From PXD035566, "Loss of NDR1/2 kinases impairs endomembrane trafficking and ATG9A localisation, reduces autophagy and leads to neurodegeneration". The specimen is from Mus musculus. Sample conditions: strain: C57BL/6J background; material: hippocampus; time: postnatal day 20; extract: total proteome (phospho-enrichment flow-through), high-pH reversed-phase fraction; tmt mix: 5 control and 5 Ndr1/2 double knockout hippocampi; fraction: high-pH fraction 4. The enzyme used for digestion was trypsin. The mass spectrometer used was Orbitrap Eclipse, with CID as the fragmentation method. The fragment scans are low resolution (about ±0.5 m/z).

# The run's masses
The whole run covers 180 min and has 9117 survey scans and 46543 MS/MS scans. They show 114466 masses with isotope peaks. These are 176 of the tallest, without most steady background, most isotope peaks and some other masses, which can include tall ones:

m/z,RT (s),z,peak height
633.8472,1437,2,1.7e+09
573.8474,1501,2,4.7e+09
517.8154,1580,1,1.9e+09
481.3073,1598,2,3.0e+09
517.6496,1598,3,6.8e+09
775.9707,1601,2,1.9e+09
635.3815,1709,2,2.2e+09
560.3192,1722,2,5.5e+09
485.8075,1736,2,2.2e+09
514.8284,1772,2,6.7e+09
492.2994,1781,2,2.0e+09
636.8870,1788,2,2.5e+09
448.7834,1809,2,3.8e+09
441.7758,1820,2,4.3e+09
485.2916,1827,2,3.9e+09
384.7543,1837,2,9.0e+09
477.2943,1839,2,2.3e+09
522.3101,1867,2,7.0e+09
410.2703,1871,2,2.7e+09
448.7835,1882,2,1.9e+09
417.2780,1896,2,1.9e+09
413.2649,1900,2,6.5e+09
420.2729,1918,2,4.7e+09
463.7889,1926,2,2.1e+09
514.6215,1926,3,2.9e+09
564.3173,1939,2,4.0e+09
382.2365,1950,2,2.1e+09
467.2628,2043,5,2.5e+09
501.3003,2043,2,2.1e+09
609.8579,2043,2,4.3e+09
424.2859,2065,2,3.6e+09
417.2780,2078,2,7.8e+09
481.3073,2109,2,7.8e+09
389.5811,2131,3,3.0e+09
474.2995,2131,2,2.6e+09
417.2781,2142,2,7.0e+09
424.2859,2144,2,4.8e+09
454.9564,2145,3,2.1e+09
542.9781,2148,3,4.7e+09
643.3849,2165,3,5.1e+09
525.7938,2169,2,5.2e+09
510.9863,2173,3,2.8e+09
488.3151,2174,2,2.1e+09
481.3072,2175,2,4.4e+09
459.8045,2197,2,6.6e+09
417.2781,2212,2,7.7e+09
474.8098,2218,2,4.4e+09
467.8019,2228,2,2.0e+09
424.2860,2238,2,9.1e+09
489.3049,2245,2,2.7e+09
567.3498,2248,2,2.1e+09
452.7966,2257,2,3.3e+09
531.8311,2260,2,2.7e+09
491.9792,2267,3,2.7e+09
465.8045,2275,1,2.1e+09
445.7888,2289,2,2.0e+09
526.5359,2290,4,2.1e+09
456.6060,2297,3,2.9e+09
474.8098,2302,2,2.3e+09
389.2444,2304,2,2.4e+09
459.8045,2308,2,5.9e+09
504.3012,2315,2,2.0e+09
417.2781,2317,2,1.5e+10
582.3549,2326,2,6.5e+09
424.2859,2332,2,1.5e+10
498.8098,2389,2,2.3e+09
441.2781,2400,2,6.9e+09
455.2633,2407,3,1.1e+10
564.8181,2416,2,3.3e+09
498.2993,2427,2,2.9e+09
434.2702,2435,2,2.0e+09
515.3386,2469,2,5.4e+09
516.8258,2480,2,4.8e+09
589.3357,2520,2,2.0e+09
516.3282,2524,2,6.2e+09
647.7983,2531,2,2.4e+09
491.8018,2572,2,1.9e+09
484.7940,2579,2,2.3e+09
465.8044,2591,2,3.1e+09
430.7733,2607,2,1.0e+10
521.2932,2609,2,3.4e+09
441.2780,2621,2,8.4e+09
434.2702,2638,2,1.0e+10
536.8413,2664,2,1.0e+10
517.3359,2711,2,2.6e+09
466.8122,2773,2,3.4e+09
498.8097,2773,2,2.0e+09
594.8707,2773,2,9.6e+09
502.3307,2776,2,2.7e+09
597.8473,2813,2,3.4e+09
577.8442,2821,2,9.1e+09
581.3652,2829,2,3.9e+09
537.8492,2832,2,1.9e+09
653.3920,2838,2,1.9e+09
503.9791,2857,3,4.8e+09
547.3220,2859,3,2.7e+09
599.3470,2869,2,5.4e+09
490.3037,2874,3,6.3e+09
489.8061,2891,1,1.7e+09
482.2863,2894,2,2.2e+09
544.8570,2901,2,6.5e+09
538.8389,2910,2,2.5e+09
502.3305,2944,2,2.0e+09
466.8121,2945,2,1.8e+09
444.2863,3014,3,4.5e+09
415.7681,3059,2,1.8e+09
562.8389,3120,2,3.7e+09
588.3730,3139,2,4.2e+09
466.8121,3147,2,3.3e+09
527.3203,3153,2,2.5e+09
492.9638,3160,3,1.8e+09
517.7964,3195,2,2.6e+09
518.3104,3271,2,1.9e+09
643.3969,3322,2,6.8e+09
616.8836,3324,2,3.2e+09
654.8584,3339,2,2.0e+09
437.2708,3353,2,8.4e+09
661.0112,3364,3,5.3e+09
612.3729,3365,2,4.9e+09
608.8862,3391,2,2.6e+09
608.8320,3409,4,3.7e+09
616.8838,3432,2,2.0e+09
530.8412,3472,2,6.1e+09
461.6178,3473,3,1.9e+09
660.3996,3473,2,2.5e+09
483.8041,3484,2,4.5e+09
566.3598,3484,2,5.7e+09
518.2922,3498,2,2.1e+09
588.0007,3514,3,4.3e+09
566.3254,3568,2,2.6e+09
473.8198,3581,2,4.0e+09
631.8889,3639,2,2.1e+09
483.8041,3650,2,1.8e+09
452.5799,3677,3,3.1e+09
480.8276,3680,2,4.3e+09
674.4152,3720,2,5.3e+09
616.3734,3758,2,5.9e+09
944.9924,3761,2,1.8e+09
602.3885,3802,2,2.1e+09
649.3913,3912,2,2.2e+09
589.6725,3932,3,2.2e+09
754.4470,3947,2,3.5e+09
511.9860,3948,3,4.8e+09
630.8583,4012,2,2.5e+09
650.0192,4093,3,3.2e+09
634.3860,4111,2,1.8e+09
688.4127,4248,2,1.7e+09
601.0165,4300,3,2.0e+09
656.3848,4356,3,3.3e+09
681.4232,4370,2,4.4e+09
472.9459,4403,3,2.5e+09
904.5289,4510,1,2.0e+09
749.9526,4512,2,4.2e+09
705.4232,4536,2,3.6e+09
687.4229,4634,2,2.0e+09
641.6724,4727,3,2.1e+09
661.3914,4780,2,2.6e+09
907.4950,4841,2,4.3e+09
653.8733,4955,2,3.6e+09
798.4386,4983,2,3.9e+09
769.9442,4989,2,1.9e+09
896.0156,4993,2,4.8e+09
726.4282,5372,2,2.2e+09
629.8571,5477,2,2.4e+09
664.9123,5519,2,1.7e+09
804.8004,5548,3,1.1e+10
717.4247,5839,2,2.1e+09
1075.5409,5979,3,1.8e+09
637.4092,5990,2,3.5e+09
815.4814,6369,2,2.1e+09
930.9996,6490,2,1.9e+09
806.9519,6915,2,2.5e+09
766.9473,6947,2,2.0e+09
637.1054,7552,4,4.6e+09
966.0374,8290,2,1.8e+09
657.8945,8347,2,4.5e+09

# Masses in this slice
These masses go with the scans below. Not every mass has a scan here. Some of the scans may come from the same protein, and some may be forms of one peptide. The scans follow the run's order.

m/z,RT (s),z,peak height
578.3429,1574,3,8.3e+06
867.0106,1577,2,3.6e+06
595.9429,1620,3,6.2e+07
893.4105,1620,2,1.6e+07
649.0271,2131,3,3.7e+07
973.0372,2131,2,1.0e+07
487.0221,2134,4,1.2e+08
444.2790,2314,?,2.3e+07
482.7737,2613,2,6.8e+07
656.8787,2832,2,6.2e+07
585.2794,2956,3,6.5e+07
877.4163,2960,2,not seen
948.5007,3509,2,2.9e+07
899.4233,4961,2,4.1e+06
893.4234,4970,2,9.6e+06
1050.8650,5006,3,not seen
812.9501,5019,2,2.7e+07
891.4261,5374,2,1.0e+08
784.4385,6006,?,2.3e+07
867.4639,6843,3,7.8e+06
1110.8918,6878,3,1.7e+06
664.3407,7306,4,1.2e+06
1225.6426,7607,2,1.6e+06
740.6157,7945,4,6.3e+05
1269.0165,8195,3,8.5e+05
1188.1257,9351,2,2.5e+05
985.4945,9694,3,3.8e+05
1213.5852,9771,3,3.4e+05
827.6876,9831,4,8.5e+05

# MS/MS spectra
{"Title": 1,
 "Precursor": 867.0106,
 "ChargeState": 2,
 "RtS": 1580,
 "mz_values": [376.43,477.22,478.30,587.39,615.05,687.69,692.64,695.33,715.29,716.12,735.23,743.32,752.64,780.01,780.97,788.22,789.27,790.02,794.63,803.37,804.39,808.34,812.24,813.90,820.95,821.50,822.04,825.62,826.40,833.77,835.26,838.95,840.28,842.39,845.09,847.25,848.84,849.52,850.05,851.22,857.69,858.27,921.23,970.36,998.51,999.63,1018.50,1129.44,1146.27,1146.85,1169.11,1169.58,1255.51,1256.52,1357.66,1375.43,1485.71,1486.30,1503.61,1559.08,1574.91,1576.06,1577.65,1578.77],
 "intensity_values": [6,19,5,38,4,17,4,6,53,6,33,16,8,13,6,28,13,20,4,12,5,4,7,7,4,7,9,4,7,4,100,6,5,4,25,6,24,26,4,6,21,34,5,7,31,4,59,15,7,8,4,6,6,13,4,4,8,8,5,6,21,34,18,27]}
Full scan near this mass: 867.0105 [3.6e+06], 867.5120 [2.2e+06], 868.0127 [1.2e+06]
Leading candidate: [TMT6plex]-K[TMT6plex]QPGEGNSTK[TMT6plex]
Certainty: high, 99%
Protein: A-kinase anchor protein 7 isoform alpha (Akap7, O55074)
Fragment annotation: 376.43 y1 | 477.22 y2 | 478.30 y2 isotope | 587.39 b1 | 715.29 b2 | 716.12 b2 isotope | 735.23 y5 | 794.63 b3-18 | 847.25 y6-17 | 858.27 p-18^2 | 921.23 y7 | 998.51 b5 | 999.63 b5 isotope | 1018.50 y8 | 1129.44 y9-17 | 1169.58 b7 | 1256.52 b8 | 1357.66 b9

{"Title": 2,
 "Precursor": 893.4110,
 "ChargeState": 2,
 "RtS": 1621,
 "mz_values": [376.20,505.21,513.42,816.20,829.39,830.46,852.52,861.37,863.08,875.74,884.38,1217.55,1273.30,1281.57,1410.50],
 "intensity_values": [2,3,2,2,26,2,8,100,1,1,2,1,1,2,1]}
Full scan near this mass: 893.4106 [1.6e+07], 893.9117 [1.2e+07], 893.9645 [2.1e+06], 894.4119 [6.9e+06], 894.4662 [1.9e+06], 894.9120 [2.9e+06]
Leading candidate: [TMT6plex]-C[Carbamidomethyl]DTC[Carbamidomethyl]M[Oxidation]M[Oxidation]NVHK[TMT6plex]
Certainty: fairly high, 90%
Protein: Protein kinase C beta type (Prkcb, P68404)
Fragment annotation: 376.20 y1 | 505.21 b2 | 1281.57 y8 | 1410.50 b9

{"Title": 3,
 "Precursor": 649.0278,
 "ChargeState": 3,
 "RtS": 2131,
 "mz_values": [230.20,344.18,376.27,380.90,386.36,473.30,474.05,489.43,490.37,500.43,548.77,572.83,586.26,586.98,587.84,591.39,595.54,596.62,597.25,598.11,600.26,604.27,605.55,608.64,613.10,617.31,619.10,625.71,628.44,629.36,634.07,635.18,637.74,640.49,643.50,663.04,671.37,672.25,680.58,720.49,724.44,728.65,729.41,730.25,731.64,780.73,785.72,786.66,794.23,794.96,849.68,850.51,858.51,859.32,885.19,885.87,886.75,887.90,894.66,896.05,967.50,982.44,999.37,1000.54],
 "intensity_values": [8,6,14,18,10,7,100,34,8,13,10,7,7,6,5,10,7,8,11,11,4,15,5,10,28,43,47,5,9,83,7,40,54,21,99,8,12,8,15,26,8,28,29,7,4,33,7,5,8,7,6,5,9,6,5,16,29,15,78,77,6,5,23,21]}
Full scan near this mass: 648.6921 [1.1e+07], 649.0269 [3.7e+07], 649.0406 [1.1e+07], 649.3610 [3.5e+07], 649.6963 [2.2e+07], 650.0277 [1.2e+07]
Leading candidate: [TMT6plex]-RLGC[Carbamidomethyl]GPEGERDIK[TMT6plex]
Certainty: fairly high, 95%
Protein: Protein kinase C beta type (Prkcb, P68404)
Fragment annotation: 376.27 y1 | 380.90 y4^2 | 386.36 b1 | 474.05 y6^2 | 489.43 y2 | 490.37 y2 isotope | 500.43 b7^2 | 586.26 y3-18 | 586.98 y8^2 | 604.27 y3 | 671.37 b10^2 | 728.65 b11^2 | 780.73 y12^2 | 982.44 b7-17 | 999.37 b7

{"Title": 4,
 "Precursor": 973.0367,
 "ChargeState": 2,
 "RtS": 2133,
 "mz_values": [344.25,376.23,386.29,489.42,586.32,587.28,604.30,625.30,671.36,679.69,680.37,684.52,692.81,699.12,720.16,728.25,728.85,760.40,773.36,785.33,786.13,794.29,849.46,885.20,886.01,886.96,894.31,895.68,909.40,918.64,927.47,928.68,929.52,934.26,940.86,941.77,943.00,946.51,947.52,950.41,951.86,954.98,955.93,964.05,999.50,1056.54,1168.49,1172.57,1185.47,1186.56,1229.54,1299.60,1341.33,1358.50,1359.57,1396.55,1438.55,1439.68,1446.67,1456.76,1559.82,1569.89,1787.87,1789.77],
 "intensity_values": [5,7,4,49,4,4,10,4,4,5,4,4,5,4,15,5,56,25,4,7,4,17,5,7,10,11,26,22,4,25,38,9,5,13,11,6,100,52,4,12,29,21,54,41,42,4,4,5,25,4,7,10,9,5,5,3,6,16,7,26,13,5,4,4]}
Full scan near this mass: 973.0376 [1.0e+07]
Same neutral mass as scan 3, at another charge and at about the same time. Recurring here: scan 3's b1, b7, b10^2, b11^2, y1, y2 and y3.
Leading candidate: [TMT6plex]-RLGC[Carbamidomethyl]GPEGERDIK[TMT6plex]
Certainty: high, 99%
Protein: Protein kinase C beta type (Prkcb, P68404)
Fragment annotation: 376.23 y1 | 386.29 b1 | 489.42 y2 | 586.32 y3-18 | 604.30 y3 | 671.36 b10^2 | 728.85 b11^2 | 760.40 y4 | 773.36 b5 | 946.51 y6 | 947.52 y6 isotope | 964.05 p-18^2 | 999.50 b7 | 1056.54 b8 | 1168.49 b9-17 | 1172.57 y8 | 1185.47 b9 | 1186.56 b9 isotope | 1229.54 y9 | 1438.55 b11-18 | 1439.68 b11-17 | 1446.67 y11 | 1456.76 b11 | 1559.82 y12 | 1569.89 b12

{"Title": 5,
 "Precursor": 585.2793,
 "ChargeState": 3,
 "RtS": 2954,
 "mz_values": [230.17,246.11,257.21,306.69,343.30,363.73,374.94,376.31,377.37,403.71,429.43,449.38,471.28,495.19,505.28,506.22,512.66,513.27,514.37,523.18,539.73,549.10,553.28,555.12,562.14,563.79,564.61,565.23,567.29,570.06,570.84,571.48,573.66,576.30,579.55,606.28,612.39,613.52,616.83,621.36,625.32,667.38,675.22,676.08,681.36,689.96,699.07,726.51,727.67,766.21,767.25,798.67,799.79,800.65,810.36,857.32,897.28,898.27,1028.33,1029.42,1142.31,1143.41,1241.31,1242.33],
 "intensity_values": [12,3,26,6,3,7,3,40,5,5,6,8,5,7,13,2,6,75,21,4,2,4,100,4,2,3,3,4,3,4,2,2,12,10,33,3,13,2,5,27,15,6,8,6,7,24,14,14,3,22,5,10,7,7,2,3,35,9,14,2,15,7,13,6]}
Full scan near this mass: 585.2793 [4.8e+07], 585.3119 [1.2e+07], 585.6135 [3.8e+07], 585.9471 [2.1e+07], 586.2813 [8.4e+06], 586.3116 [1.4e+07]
Leading candidate: [TMT6plex]-C[Carbamidomethyl]DTC[Carbamidomethyl]MMNVHK[TMT6plex]
Certainty: high, 99%
Protein: Protein kinase C beta type (Prkcb, P68404)
Fragment annotation: 257.21 y2^2 | 306.69 y3^2 | 363.73 y4^2 | 376.31 y1 | 377.37 y1 isotope | 429.43 y5^2 | 505.28 b2 | 506.22 b2 isotope | 513.27 y2 | 514.37 y2 isotope | 579.55 p-18^3 | 606.28 b3 | 612.39 y3 | 613.52 y3 isotope | 621.36 b8^2 | 625.32 y8^2 | 689.96 b9^2 | 726.51 y4 | 727.67 y4 isotope | 766.21 b4 | 767.25 b4 isotope | 857.32 y5 | 897.28 b5 | 898.27 b5 isotope | 1028.33 b6 | 1029.42 b6 isotope | 1142.31 b7 | 1143.41 b7 isotope | 1241.31 b8 | 1242.33 b8 isotope

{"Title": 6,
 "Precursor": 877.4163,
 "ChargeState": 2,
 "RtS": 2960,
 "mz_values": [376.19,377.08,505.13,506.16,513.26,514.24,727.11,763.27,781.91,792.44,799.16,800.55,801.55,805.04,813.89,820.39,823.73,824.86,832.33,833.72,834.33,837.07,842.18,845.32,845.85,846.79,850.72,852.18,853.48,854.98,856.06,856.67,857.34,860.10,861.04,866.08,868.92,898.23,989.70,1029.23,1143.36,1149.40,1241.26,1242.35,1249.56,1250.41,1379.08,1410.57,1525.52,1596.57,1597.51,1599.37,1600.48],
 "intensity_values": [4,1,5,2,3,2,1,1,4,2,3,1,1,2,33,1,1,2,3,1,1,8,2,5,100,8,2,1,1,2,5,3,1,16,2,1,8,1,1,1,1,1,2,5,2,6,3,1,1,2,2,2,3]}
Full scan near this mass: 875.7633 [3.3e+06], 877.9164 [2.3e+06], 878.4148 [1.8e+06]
The same neutral mass as scan 5, at another charge and at about the same time. Recurring here: that scan's b2, y1 and y2.
Leading candidate: [TMT6plex]-C[Carbamidomethyl]DTC[Carbamidomethyl]MMNVHK[TMT6plex]
Certainty: fairly high, 90%
Protein: Protein kinase C beta type (Prkcb, P68404)
Fragment annotation: 376.19 y1 | 377.08 y1 isotope | 505.13 b2 | 506.16 b2 isotope | 513.26 y2 | 514.24 y2 isotope

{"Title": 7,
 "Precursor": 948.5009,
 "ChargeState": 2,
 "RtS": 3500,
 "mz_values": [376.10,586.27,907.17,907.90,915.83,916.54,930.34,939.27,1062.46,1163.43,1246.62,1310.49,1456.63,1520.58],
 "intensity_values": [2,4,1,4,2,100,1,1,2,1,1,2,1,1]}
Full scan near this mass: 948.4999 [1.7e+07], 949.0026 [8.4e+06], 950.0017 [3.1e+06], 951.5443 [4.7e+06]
Leading candidate: [TMT6plex]-AGLNC[Carbamidomethyl]STETM[Oxidation]PIK[TMT6plex]
Certainty: fairly high, 90%
Protein: Eukaryotic translation initiation factor 2 subunit 1 (Eif2s1, Q6ZWX6)
Fragment annotation: 376.10 y1 | 586.27 y3 | 1062.46 b8 | 1163.43 b9 | 1310.49 b10

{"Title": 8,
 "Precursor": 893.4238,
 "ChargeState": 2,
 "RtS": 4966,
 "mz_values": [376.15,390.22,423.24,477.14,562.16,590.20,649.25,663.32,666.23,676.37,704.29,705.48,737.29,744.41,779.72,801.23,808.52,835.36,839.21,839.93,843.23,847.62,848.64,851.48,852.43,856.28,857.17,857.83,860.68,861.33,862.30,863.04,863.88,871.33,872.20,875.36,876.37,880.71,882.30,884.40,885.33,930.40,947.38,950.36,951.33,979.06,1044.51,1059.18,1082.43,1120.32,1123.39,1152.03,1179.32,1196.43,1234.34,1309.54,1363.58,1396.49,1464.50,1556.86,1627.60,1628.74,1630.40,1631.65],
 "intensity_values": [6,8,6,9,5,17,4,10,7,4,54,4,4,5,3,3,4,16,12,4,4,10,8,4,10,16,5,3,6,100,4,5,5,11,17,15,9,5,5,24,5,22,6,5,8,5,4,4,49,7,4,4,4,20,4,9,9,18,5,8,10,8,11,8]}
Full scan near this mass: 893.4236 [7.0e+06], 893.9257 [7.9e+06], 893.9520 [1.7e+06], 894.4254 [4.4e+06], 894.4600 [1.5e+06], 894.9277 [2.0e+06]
Leading candidate: [TMT6plex]-C[Carbamidomethyl]SLNPEW[Trp->Kynurenin]NETFR
Certainty: fairly high, 90%
Protein: Protein kinase C beta type (Prkcb, P68404)
Fragment annotation: 390.22 b1 | 423.24 y3 | 477.14 b2 | 562.16 a3 | 590.20 b3 | 649.25 y5-17 | 666.23 y5 | 676.37 a4 | 704.29 b4 | 705.48 b4 isotope | 801.23 b5 | 839.21 y6-17 | 856.28 y6 | 857.17 y6 isotope | 884.40 p-18^2 | 930.40 b6 | 1082.43 y8 | 1120.32 b7 | 1196.43 y9 | 1309.54 y10 | 1363.58 b9 | 1396.49 y11 | 1464.50 b10

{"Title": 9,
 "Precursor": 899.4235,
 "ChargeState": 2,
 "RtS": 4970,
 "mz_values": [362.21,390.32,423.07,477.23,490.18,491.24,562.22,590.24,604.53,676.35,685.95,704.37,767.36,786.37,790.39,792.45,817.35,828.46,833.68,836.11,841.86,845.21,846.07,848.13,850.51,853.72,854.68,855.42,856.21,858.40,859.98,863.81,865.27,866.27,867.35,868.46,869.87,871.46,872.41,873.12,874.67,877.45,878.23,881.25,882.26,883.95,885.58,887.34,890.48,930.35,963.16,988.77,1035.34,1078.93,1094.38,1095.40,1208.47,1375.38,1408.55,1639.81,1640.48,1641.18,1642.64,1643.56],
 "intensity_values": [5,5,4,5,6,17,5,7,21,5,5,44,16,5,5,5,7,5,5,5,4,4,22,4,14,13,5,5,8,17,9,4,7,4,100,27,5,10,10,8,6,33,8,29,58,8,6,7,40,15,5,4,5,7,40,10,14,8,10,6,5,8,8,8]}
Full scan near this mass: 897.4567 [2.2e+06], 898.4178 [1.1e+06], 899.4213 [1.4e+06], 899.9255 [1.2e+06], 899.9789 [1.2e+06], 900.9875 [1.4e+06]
Against scan 8, the neutral mass is about 12.00 Da heavier. Shared peaks include scan 8's b2, b3, b4, b6 and y3. Shifted by that mass: scan 8's y8 to 1094.38, y9 to 1208.47, y11 to 1408.55.
Leading candidate: [TMT6plex]-C[Carbamidomethyl]SLNPEW[Oxidation]NETFR
Certainty: low, 60%
Alternative assignments: other [low, 40%]
Protein: Protein kinase C beta type (Prkcb, P68404), if the peptide is right
Fragment annotation: 362.21 a1 | 423.07 y3 | 477.23 b2 | 490.18 y7-18^2 | 562.22 a3 | 590.24 b3 | 604.53 y9^2 | 676.35 a4 | 704.37 b4 | 890.48 p-18^2 | 930.35 b6 | 1094.38 y8 | 1095.40 y8 isotope | 1208.47 y9 | 1408.55 y11

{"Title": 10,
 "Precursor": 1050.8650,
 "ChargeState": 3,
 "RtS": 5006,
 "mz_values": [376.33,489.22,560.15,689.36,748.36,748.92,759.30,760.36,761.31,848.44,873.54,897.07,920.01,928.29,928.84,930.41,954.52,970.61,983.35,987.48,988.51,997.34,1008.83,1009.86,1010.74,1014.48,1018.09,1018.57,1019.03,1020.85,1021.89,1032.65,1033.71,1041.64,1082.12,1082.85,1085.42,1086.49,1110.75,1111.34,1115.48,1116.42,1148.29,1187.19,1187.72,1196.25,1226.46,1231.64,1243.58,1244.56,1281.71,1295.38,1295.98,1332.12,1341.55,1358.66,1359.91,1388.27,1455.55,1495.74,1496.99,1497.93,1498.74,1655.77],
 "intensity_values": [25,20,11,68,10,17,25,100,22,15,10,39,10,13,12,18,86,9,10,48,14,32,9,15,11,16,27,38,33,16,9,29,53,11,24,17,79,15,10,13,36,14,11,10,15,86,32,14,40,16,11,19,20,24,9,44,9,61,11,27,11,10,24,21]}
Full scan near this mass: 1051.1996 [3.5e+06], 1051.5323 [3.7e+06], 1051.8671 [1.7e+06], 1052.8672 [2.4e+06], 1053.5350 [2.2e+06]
Leading candidate: [TMT6plex]-AC[Carbamidomethyl]VEAPGGNPIC[Carbamidomethyl]SLHDQGAGGNGNVLK[TMT6plex]
Certainty: high, 99%
Protein: Phosphoribosylformylglycinamidine synthase (Pfas, Q5SUR0)
Fragment annotation: 376.33 y1 | 489.22 y2 | 560.15 b3 | 689.36 b4 or y18^3 | 748.36 y13^2 | 760.36 b5 | 761.31 b5 isotope | 848.44 y15^2 | 873.54 y6 | 897.07 b15^2 | 928.29 y16^2 | 930.41 y7 | 954.52 b16^2 | 987.48 y8 | 988.51 y8 isotope | 1009.86 b17-17^2 or b17-18^2 | 1018.57 b17^2 | 1033.71 y18^2 | 1082.85 b19^2 | 1085.42 b9 | 1086.49 b9 isotope | 1111.34 b20^2 | 1115.48 y10 | 1116.42 y10 isotope | 1196.25 y22^2 | 1231.64 y23^2 | 1243.58 y11 | 1244.56 y11 isotope | 1295.98 y24^2 | 1332.12 b25^2 | 1358.66 y12 | 1388.27 b26^2 | 1455.55 b12 | 1495.74 y13 | 1655.77 b14

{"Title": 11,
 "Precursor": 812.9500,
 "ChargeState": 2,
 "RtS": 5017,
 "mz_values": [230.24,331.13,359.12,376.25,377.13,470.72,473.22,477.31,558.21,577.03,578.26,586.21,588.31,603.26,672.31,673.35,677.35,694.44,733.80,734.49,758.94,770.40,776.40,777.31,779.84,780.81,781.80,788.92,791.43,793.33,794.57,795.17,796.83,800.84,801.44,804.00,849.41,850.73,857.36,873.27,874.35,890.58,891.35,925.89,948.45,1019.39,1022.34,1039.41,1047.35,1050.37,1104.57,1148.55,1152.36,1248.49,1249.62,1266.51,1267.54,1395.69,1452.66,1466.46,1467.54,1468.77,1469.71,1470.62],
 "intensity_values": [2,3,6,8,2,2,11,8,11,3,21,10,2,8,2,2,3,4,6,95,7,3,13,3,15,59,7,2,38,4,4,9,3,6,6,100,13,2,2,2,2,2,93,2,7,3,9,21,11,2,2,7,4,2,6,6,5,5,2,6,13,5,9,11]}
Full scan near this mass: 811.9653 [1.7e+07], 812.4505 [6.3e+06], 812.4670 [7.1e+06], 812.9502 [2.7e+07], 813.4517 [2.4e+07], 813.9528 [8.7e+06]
Leading candidate: [TMT6plex]-ENIW[Trp->Kynurenin]DGVTTK[TMT6plex]
Certainty: fairly high, 90%
Protein: Protein kinase C beta type (Prkcb, P68404)
Fragment annotation: 331.13 a1 | 359.12 b1 | 376.25 y1 | 377.13 y1 isotope | 473.22 b2 | 477.31 y2 | 558.21 a3 | 578.26 y3 | 586.21 b3 | 677.35 y4 | 734.49 y5 | 776.40 b4 | 777.31 b4 isotope | 804.00 p-18^2 | 849.41 y6 | 874.35 b5-17 | 891.35 b5 | 948.45 b6 | 1019.39 a7 | 1039.41 y7 | 1047.35 b7 | 1148.55 b8 | 1266.51 y9 | 1267.54 y9 isotope

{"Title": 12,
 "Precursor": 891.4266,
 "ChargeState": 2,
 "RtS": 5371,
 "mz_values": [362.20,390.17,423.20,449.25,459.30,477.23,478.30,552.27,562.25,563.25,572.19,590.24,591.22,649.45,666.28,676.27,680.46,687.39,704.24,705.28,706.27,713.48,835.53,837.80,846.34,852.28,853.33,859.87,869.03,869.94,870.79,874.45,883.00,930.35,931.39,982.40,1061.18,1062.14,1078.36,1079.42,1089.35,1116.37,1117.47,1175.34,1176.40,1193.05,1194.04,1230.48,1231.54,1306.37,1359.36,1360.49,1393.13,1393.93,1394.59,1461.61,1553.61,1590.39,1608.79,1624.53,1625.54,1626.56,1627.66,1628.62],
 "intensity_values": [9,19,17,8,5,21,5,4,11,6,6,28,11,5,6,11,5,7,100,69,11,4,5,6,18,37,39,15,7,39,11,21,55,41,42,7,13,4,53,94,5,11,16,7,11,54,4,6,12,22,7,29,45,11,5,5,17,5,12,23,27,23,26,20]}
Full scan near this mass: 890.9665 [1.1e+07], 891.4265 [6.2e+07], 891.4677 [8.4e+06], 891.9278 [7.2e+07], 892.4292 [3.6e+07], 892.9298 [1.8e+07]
Against scan 8, this peptide measures about 3.99 Da lighter. Recurring here: scan 8's b1, b2, b3, b4, b6, y3 and y5. Shifted by that mass: that scan's b7 to 1116.37, y6 to 852.28, y8 to 1078.36.
Leading candidate: [TMT6plex]-C[Carbamidomethyl]SLNPEWNETFR
Certainty: high, 99%
Protein: Protein kinase C beta type (Prkcb, P68404)
Fragment annotation: 362.20 a1 | 390.17 b1 | 423.20 y3 | 449.25 a2 | 459.30 b2-18 | 477.23 b2 | 478.30 b2 isotope | 552.27 y4 | 562.25 a3 | 572.19 b3-18 | 590.24 b3 | 591.22 b3 isotope | 666.28 y5 | 676.27 a4 | 687.39 b4-17 | 704.24 b4 | 852.28 y6 | 930.35 b6 | 1078.36 y8 | 1116.37 b7 | 1175.34 y9-17 | 1230.48 b8

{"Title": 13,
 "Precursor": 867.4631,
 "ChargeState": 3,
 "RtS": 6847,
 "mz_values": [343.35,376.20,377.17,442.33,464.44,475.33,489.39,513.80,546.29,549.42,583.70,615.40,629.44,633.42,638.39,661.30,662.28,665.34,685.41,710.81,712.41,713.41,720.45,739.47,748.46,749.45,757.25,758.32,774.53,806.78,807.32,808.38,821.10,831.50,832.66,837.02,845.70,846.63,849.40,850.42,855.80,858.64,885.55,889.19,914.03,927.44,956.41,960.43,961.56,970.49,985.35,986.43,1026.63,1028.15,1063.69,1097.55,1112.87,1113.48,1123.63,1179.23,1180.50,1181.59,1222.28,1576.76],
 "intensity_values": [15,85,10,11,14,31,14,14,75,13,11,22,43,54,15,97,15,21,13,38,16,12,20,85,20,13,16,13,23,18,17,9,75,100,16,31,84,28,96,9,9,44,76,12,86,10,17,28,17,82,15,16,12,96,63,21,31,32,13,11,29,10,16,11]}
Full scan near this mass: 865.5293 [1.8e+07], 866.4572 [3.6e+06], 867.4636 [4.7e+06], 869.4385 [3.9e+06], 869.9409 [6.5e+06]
Leading candidate: [TMT6plex]-IRADIEVAC[Carbamidomethyl]YGYEGIDAVK[TMT6plex]
Certainty: high, 99%
Protein: Eukaryotic translation initiation factor 2 subunit 1 (Eif2s1, Q6ZWX6)
Fragment annotation: 343.35 b4^2 or b1 | 376.20 y1 | 377.17 y1 isotope | 464.44 b6^2 | 475.33 y2 | 513.80 b7^2 | 546.29 y3 | 549.42 b8^2 | 629.44 b9^2 | 661.30 y4 | 662.28 y4 isotope | 685.41 b4 | 710.81 b10^2 | 739.47 b11^2 | 774.53 y5 | 821.10 b12^2 | 831.50 y6 | 832.66 y6 isotope | 885.55 b13^2 | 914.03 b14^2 | 927.44 b6 | 960.43 y7 | 961.56 y7 isotope | 970.49 b15^2 | 1026.63 b7 | 1028.15 b16^2 | 1063.69 b17^2 | 1097.55 b8 | 1113.48 b18^2 | 1123.63 y8 | 1180.50 y9 | 1181.59 y9 isotope

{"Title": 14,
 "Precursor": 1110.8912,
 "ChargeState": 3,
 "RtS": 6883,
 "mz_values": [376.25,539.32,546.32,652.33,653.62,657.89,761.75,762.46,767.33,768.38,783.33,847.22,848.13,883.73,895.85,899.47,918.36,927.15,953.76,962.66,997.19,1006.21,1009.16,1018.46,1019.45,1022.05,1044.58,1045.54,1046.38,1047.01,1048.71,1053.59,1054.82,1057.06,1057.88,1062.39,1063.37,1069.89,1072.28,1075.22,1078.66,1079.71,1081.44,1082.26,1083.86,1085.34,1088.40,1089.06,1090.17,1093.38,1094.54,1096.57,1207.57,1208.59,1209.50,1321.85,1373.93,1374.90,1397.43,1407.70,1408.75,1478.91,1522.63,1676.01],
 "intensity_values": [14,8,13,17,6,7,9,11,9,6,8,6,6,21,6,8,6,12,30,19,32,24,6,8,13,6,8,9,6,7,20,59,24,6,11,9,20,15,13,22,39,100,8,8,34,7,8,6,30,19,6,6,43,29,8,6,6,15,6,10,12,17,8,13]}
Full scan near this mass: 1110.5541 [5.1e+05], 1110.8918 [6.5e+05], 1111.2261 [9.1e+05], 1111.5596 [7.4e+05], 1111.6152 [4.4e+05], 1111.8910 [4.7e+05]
Leading candidate: unidentified

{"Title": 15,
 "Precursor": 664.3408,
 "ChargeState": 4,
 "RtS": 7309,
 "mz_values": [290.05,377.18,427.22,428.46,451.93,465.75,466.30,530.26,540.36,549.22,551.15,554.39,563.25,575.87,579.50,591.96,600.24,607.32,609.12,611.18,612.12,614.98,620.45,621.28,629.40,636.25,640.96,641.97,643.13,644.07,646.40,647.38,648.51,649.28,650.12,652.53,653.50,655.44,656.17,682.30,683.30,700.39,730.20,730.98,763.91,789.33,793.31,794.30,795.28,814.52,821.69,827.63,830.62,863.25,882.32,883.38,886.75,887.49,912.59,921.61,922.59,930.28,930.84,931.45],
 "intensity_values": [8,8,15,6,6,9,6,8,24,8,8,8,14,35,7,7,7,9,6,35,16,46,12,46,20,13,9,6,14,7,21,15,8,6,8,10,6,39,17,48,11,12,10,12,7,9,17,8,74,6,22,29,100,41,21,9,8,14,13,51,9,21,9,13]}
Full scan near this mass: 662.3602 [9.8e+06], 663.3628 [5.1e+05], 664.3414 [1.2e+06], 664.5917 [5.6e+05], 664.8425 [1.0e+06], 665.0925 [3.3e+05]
Leading candidate: [TMT6plex]-LSFTDHPTAEMEAISLAALHDR
Certainty: high, 99%
Protein: Phosphoribosylformylglycinamidine synthase (Pfas, Q5SUR0)
Fragment annotation: 290.05 y2 | 427.22 y3 | 465.75 b6^2 | 540.36 y4 | 549.22 a3 | 575.87 y16^3 | 600.24 b9^2 | 611.18 y5 | 612.12 y5 isotope | 621.28 y17^3 | 682.30 y6 | 683.30 y6 isotope | 730.20 b11^2 | 763.91 y14^2 | 793.31 b5 | 794.30 b5 isotope | 795.28 y7 | 814.52 y15^2 | 830.62 b13^2 | 863.25 y16^2 | 882.32 y8 | 883.38 y8 isotope | 886.75 b14^2 | 921.61 b15-18^2 | 930.28 b6 or b15^2

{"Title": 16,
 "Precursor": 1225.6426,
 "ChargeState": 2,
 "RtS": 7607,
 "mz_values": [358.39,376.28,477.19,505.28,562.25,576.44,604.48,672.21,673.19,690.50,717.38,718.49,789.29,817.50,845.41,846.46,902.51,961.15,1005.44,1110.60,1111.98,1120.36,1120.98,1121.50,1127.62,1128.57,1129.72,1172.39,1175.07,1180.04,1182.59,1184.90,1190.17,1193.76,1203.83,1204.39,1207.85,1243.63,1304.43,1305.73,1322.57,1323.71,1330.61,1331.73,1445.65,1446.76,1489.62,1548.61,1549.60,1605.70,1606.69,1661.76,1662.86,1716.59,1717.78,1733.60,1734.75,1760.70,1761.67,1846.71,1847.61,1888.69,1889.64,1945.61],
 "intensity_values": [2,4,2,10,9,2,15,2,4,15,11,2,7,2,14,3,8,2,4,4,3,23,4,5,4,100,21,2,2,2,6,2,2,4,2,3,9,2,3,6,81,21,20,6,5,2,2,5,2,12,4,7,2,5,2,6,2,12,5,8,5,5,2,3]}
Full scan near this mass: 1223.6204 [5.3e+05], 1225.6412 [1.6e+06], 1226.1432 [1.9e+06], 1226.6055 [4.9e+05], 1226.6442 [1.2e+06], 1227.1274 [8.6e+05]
Leading candidate: [TMT6plex]-QFVLQC[Carbamidomethyl]DSDPELVQWK[TMT6plex]
Certainty: high, 99%
Protein: Beta-adrenergic receptor kinase 1 (Grk2, Q99MK8)
Fragment annotation: 376.28 y1 | 477.19 a2 | 505.28 b2 | 562.25 y2 | 690.50 y3 | 717.38 b4 | 718.49 b4 isotope | 789.29 y4 | 845.41 b5 | 846.46 b5 isotope | 902.51 y5 | 1005.44 b6 | 1110.60 y7-18 | 1120.36 b7 | 1128.57 y7 | 1129.72 y7 isotope | 1243.63 y8 | 1304.43 b9-18 | 1322.57 b9 | 1323.71 b9 isotope | 1330.61 y9 | 1331.73 y9 isotope | 1445.65 y10 | 1446.76 y10 isotope | 1548.61 b11 | 1549.60 b11 isotope | 1605.70 y11 | 1606.69 y11 isotope | 1661.76 b12 | 1662.86 b12 isotope | 1733.60 y12 | 1734.75 y12 isotope | 1760.70 b13 | 1761.67 b13 isotope | 1846.71 y13 | 1847.61 y13 isotope

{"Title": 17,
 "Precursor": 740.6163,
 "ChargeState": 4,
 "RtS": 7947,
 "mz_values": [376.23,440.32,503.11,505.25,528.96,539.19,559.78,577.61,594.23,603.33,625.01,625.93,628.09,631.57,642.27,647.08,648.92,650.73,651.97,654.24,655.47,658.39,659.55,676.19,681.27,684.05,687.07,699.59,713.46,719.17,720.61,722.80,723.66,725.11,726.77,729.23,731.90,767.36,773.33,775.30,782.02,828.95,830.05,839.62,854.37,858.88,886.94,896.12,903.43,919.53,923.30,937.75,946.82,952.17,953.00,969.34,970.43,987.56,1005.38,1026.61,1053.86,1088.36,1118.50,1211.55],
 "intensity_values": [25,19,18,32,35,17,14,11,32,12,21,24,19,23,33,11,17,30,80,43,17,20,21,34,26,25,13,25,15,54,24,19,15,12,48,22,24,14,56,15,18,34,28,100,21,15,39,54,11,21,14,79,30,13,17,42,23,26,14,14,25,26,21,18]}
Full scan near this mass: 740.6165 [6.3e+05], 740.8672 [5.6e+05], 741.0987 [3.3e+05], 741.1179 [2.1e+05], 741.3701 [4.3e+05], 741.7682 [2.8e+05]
Leading candidate: [TMT6plex]-QVFDSLHMDPYDLTVDSLDVHAGR
Certainty: high, 99%
Protein: AMP deaminase 3 (Ampd3, O08739)
Fragment annotation: 440.32 y4 or b2-17 | 528.96 b7^2 | 539.19 y5 | 594.23 b8^2 | 642.27 y12^2 | 651.97 b9^2 | 654.24 y6 | 699.59 y13^2 | 719.17 b4 | 767.36 y7 | 782.02 b11^2 | 839.62 b12^2 | 854.37 y8 | 886.94 y16^2 | 896.12 b13^2 | 919.53 b6 | 946.82 b14^2 | 969.34 y9 | 970.43 y9 isotope | 1053.86 b16^2

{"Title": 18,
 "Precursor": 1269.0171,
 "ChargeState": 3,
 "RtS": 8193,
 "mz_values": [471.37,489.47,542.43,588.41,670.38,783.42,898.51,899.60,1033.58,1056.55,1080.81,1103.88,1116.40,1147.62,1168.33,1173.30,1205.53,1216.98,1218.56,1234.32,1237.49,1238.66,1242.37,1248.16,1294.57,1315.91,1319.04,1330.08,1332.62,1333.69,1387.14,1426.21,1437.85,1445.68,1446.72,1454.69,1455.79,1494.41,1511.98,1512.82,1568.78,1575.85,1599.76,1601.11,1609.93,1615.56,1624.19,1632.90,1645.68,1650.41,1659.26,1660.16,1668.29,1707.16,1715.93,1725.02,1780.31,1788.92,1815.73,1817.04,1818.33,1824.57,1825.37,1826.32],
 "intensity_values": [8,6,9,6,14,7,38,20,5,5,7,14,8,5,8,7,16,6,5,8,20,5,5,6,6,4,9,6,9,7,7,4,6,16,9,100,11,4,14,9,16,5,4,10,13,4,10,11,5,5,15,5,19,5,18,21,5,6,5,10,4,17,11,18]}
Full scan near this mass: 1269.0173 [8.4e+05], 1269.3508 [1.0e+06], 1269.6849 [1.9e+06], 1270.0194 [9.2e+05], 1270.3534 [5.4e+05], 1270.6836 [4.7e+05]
Leading candidate: [TMT6plex]-QLAQIDGTLSTIEFQREALENANTNTEVLK[TMT6plex]
Certainty: high, 99%
Protein: Charged multivesicular body protein 4b (Chmp4b, Q9D8B3)
Fragment annotation: 489.47 y2 | 542.43 b3 | 588.41 y3 | 670.38 b4 | 783.42 b5 | 898.51 b6 | 899.60 b6 isotope | 1033.58 y7 | 1056.55 b8 | 1080.81 b17^2 | 1103.88 y17^2 | 1116.40 b18^2 | 1147.62 y8 | 1168.33 y18^2 | 1218.56 y9 | 1237.49 b20^2 | 1319.04 y21^2 | 1332.62 y10 | 1333.69 y10 isotope | 1445.68 y24-18^2 or y24-17^2 | 1454.69 y24^2 | 1494.41 b25^2 | 1511.98 y25^2 | 1568.78 y26^2 | 1599.76 b13 | 1645.68 y13 | 1668.29 y28^2

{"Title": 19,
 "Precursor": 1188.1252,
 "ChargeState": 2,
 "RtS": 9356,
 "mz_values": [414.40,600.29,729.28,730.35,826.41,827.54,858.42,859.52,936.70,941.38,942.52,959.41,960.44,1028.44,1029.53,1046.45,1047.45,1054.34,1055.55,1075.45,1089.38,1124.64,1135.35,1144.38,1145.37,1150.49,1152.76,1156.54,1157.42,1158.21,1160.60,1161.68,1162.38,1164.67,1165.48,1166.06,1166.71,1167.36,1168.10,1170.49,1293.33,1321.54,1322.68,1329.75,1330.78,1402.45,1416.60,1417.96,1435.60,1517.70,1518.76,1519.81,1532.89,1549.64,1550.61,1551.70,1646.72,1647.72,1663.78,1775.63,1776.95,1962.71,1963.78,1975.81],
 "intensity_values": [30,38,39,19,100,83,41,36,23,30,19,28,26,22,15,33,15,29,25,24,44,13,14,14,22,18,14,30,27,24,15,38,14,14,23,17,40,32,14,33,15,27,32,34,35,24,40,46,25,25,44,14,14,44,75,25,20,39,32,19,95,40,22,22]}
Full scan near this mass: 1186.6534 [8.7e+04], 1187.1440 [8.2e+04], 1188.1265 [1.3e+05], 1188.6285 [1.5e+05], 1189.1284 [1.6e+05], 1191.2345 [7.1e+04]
Leading candidate: [TMT6plex]-ALWEETSFQLDLLQAEPR
Certainty: high, 99%
Protein: Phosphoribosylformylglycinamidine synthase (Pfas, Q5SUR0)
Fragment annotation: 414.40 b2 | 600.29 y5 or b3 | 729.28 b4 | 730.35 b4 isotope | 826.41 y7 | 858.42 b5 | 941.38 y8 or b6-18 | 959.41 b6 | 1028.44 b7-18 | 1029.53 b7-18 isotope | 1046.45 b7 | 1047.45 b7 isotope | 1054.34 y9 | 1165.48 a8 or y10-17 | 1321.54 b9 | 1329.75 y11 | 1330.78 y11 isotope | 1416.60 y12 | 1517.70 y13 | 1549.64 b11 | 1646.72 y14 | 1775.63 y15 or b13

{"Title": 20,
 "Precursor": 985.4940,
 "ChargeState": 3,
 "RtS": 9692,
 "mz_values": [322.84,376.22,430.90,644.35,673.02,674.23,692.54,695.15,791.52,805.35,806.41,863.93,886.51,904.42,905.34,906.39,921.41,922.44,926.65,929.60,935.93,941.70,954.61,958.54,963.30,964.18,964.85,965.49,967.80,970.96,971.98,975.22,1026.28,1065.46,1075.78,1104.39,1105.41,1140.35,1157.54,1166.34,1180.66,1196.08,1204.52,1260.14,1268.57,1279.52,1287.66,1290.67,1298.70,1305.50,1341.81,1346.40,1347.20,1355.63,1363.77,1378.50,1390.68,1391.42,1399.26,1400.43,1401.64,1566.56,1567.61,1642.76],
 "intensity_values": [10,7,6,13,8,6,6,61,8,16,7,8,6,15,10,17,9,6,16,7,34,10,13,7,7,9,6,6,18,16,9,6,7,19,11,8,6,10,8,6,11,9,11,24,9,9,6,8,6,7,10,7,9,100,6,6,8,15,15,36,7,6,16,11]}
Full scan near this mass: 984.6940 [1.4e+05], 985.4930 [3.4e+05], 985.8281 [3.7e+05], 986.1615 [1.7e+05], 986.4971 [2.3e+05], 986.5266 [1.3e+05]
Leading candidate: [TMT6plex]-W[Trp->Kynurenin]QQEVAETVFDTINAETDRLEAR
Certainty: fairly high, 85%
Alternative assignments: other [very low, 15%]
Protein: Beta-adrenergic receptor kinase 1 (Grk2, Q99MK8)
Fragment annotation: 322.84 y5^2 | 430.90 y7^2 | 644.35 y5 or y11^2 | 695.15 y12^2 | 805.35 b4 | 806.41 b4 isotope | 886.51 b5-18 | 904.42 b5 | 905.34 b5 isotope | 958.54 b6-17 | 1026.28 y18^2 | 1075.78 y19^2 | 1104.39 b7 | 1105.41 b7 isotope | 1140.35 y20^2 | 1157.54 y10-17 | 1204.52 y21^2 | 1268.57 y22^2 | 1290.67 b20^2 | 1355.63 b21^2 | 1390.68 b22^2 | 1566.56 b11

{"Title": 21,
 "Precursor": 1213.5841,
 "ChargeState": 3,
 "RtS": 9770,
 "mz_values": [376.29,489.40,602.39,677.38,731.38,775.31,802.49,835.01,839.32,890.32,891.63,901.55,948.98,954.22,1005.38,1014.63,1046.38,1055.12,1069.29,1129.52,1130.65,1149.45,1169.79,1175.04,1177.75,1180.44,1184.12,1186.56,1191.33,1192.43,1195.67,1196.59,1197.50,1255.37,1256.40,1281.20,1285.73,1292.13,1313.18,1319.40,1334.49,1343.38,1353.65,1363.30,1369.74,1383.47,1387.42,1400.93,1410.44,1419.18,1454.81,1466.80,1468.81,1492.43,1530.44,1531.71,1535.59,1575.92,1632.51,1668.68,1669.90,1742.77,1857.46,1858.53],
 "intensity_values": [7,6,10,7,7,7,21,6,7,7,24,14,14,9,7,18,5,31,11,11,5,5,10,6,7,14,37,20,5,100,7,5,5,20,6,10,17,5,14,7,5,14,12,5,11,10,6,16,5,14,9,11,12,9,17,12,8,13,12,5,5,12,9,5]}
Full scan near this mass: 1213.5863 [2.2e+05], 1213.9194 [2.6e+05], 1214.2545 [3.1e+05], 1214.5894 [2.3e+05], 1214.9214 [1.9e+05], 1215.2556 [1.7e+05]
Leading candidate: [TMT6plex]-EAM[Oxidation]FDDDADQFPDDLSLDHSDLVAELLK[TMT6plex]
Certainty: high, 99%
Protein: CLIP-associating protein 2 (Clasp2, Q8BRT1)
Fragment annotation: 376.29 y1 | 489.40 y2 | 602.39 y3 | 677.38 y10^2 | 731.38 y4 | 802.49 y5 | 835.01 y13^2 | 839.32 b5 | 891.63 y14^2 | 901.55 y6 | 948.98 y15^2 | 954.22 b6 | 1014.63 y7 | 1055.12 y17^2 | 1069.29 b7 | 1129.52 y8 | 1130.65 y8 isotope | 1184.12 y19-17^2 or y19-18^2 | 1192.43 y19^2 | 1255.37 b9 | 1256.40 b9 isotope | 1285.73 y21^2 | 1313.18 b21^2 | 1343.38 y22^2 | 1353.65 y10 | 1369.74 b22^2 | 1383.47 b10 | 1400.93 y23^2 | 1419.18 b23^2 | 1454.81 b24^2 | 1468.81 y11 | 1530.44 b11 | 1531.71 y25^2 | 1575.92 b26^2 | 1632.51 b27^2 or y27-17^2 | 1742.77 b13 | 1857.46 b14 | 1858.53 b14 isotope

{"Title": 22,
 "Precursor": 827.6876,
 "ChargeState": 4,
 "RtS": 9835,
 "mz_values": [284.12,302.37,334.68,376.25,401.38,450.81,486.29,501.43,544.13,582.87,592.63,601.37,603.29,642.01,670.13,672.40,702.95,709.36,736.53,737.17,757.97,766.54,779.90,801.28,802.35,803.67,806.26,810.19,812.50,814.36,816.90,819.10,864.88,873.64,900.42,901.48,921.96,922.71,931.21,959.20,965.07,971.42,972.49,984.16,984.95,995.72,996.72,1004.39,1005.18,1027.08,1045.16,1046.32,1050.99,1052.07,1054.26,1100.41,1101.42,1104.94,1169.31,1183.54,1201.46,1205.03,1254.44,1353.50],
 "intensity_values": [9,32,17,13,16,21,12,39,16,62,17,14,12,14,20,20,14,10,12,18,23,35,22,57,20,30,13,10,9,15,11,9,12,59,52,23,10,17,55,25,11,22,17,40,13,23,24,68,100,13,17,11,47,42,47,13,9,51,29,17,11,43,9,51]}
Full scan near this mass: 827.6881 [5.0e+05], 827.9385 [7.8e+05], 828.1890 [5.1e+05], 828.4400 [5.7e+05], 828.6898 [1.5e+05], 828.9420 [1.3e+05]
Leading candidate: [TMT6plex]-WQQEVAETVFDTINAETDRLEARK[TMT6plex]
Certainty: high, 99%
Protein: Beta-adrenergic receptor kinase 1 (Grk2, Q99MK8)
Fragment annotation: 302.37 y3^2 | 376.25 y1 | 501.43 y6^2 | 544.13 b2 | 582.87 y13^3 | 603.29 y3 | 670.13 y15^3 | 672.40 b3 | 709.36 y10^2 | 766.54 y11^2 | 779.90 y18^3 | 801.28 b4 | 802.35 b4 isotope | 803.67 y19^3 | 873.64 y13^2 | 900.42 b5 | 901.48 b5 isotope | 931.21 y14^2 | 965.07 y23^3 | 971.42 b6 | 972.49 b6 isotope | 1004.39 y15^2 | 1054.26 y16^2 | 1100.41 b7 | 1101.42 b7 isotope | 1104.94 y17^2 | 1169.31 y18^2 | 1183.54 b8-18 | 1201.46 b8 | 1205.03 y19^2 | 1254.44 y20^2 | 1353.50 b21^2

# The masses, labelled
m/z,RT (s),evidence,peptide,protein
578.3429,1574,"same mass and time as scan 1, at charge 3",[TMT6plex]-K[TMT6plex]QPGEGNSTK[TMT6plex],Akap7
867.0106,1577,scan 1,[TMT6plex]-K[TMT6plex]QPGEGNSTK[TMT6plex],Akap7
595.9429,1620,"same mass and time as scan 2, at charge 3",[TMT6plex]-C[Carbamidomethyl]DTC[Carbamidomethyl]M[Oxidation]M[Oxidation]NVHK[TMT6plex],Prkcb
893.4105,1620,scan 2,[TMT6plex]-C[Carbamidomethyl]DTC[Carbamidomethyl]M[Oxidation]M[Oxidation]NVHK[TMT6plex],Prkcb
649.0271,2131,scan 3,[TMT6plex]-RLGC[Carbamidomethyl]GPEGERDIK[TMT6plex],Prkcb
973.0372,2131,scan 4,[TMT6plex]-RLGC[Carbamidomethyl]GPEGERDIK[TMT6plex],Prkcb
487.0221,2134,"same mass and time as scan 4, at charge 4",[TMT6plex]-RLGC[Carbamidomethyl]GPEGERDIK[TMT6plex],Prkcb
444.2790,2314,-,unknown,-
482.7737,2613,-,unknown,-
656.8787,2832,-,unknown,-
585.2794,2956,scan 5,[TMT6plex]-C[Carbamidomethyl]DTC[Carbamidomethyl]MMNVHK[TMT6plex],Prkcb
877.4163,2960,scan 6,[TMT6plex]-C[Carbamidomethyl]DTC[Carbamidomethyl]MMNVHK[TMT6plex],Prkcb
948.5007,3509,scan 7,[TMT6plex]-AGLNC[Carbamidomethyl]STETM[Oxidation]PIK[TMT6plex],Eif2s1
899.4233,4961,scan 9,[TMT6plex]-C[Carbamidomethyl]SLNPEW[Oxidation]NETFR (uncertain),"Prkcb, if the peptide is right"
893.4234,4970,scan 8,[TMT6plex]-C[Carbamidomethyl]SLNPEW[Trp->Kynurenin]NETFR,Prkcb
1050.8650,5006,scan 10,[TMT6plex]-AC[Carbamidomethyl]VEAPGGNPIC[Carbamidomethyl]SLHDQGAGGNGNVLK[TMT6plex],Pfas
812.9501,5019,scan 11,[TMT6plex]-ENIW[Trp->Kynurenin]DGVTTK[TMT6plex],Prkcb
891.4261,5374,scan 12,[TMT6plex]-C[Carbamidomethyl]SLNPEWNETFR,Prkcb
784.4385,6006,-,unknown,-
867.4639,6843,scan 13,[TMT6plex]-IRADIEVAC[Carbamidomethyl]YGYEGIDAVK[TMT6plex],Eif2s1
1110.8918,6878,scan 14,unknown,-
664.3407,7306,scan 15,[TMT6plex]-LSFTDHPTAEMEAISLAALHDR,Pfas
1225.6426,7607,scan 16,[TMT6plex]-QFVLQC[Carbamidomethyl]DSDPELVQWK[TMT6plex],Grk2
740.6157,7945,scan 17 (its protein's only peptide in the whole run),[TMT6plex]-QVFDSLHMDPYDLTVDSLDVHAGR,Ampd3 (rests on one peptide)
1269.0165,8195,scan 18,[TMT6plex]-QLAQIDGTLSTIEFQREALENANTNTEVLK[TMT6plex],Chmp4b
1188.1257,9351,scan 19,[TMT6plex]-ALWEETSFQLDLLQAEPR,Pfas
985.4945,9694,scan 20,[TMT6plex]-W[Trp->Kynurenin]QQEVAETVFDTINAETDRLEAR,Grk2
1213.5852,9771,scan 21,[TMT6plex]-EAM[Oxidation]FDDDADQFPDDLSLDHSDLVAELLK[TMT6plex],Clasp2
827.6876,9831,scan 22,[TMT6plex]-WQQEVAETVFDTINAETDRLEARK[TMT6plex],Grk2

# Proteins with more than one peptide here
- Scans 2, 3, 4, 5, 6, 8, 11 and 12: 4 peptides of Protein kinase C beta type (Prkcb, P68404). These scans cover residues 132-141, 217-228, 490-499 and 583-595 of its 671 residues. Scan 9 may belong here too.
- Scans 7 and 13: 2 peptides of Eukaryotic translation initiation factor 2 subunit 1 (Eif2s1, Q6ZWX6). These scans cover residues 191-209 and 214-226 of its 315 residues.
- Scans 10, 15 and 19: 3 peptides of Phosphoribosylformylglycinamidine synthase (Pfas, Q5SUR0). These scans cover residues 127-148, 501-527 and 1008-1025 of its 1337 residues.
- Scans 16, 20 and 22: 3 peptides of Beta-adrenergic receptor kinase 1 (Grk2, Q99MK8). These scans cover residues 517-540 and 629-644 of its 689 residues.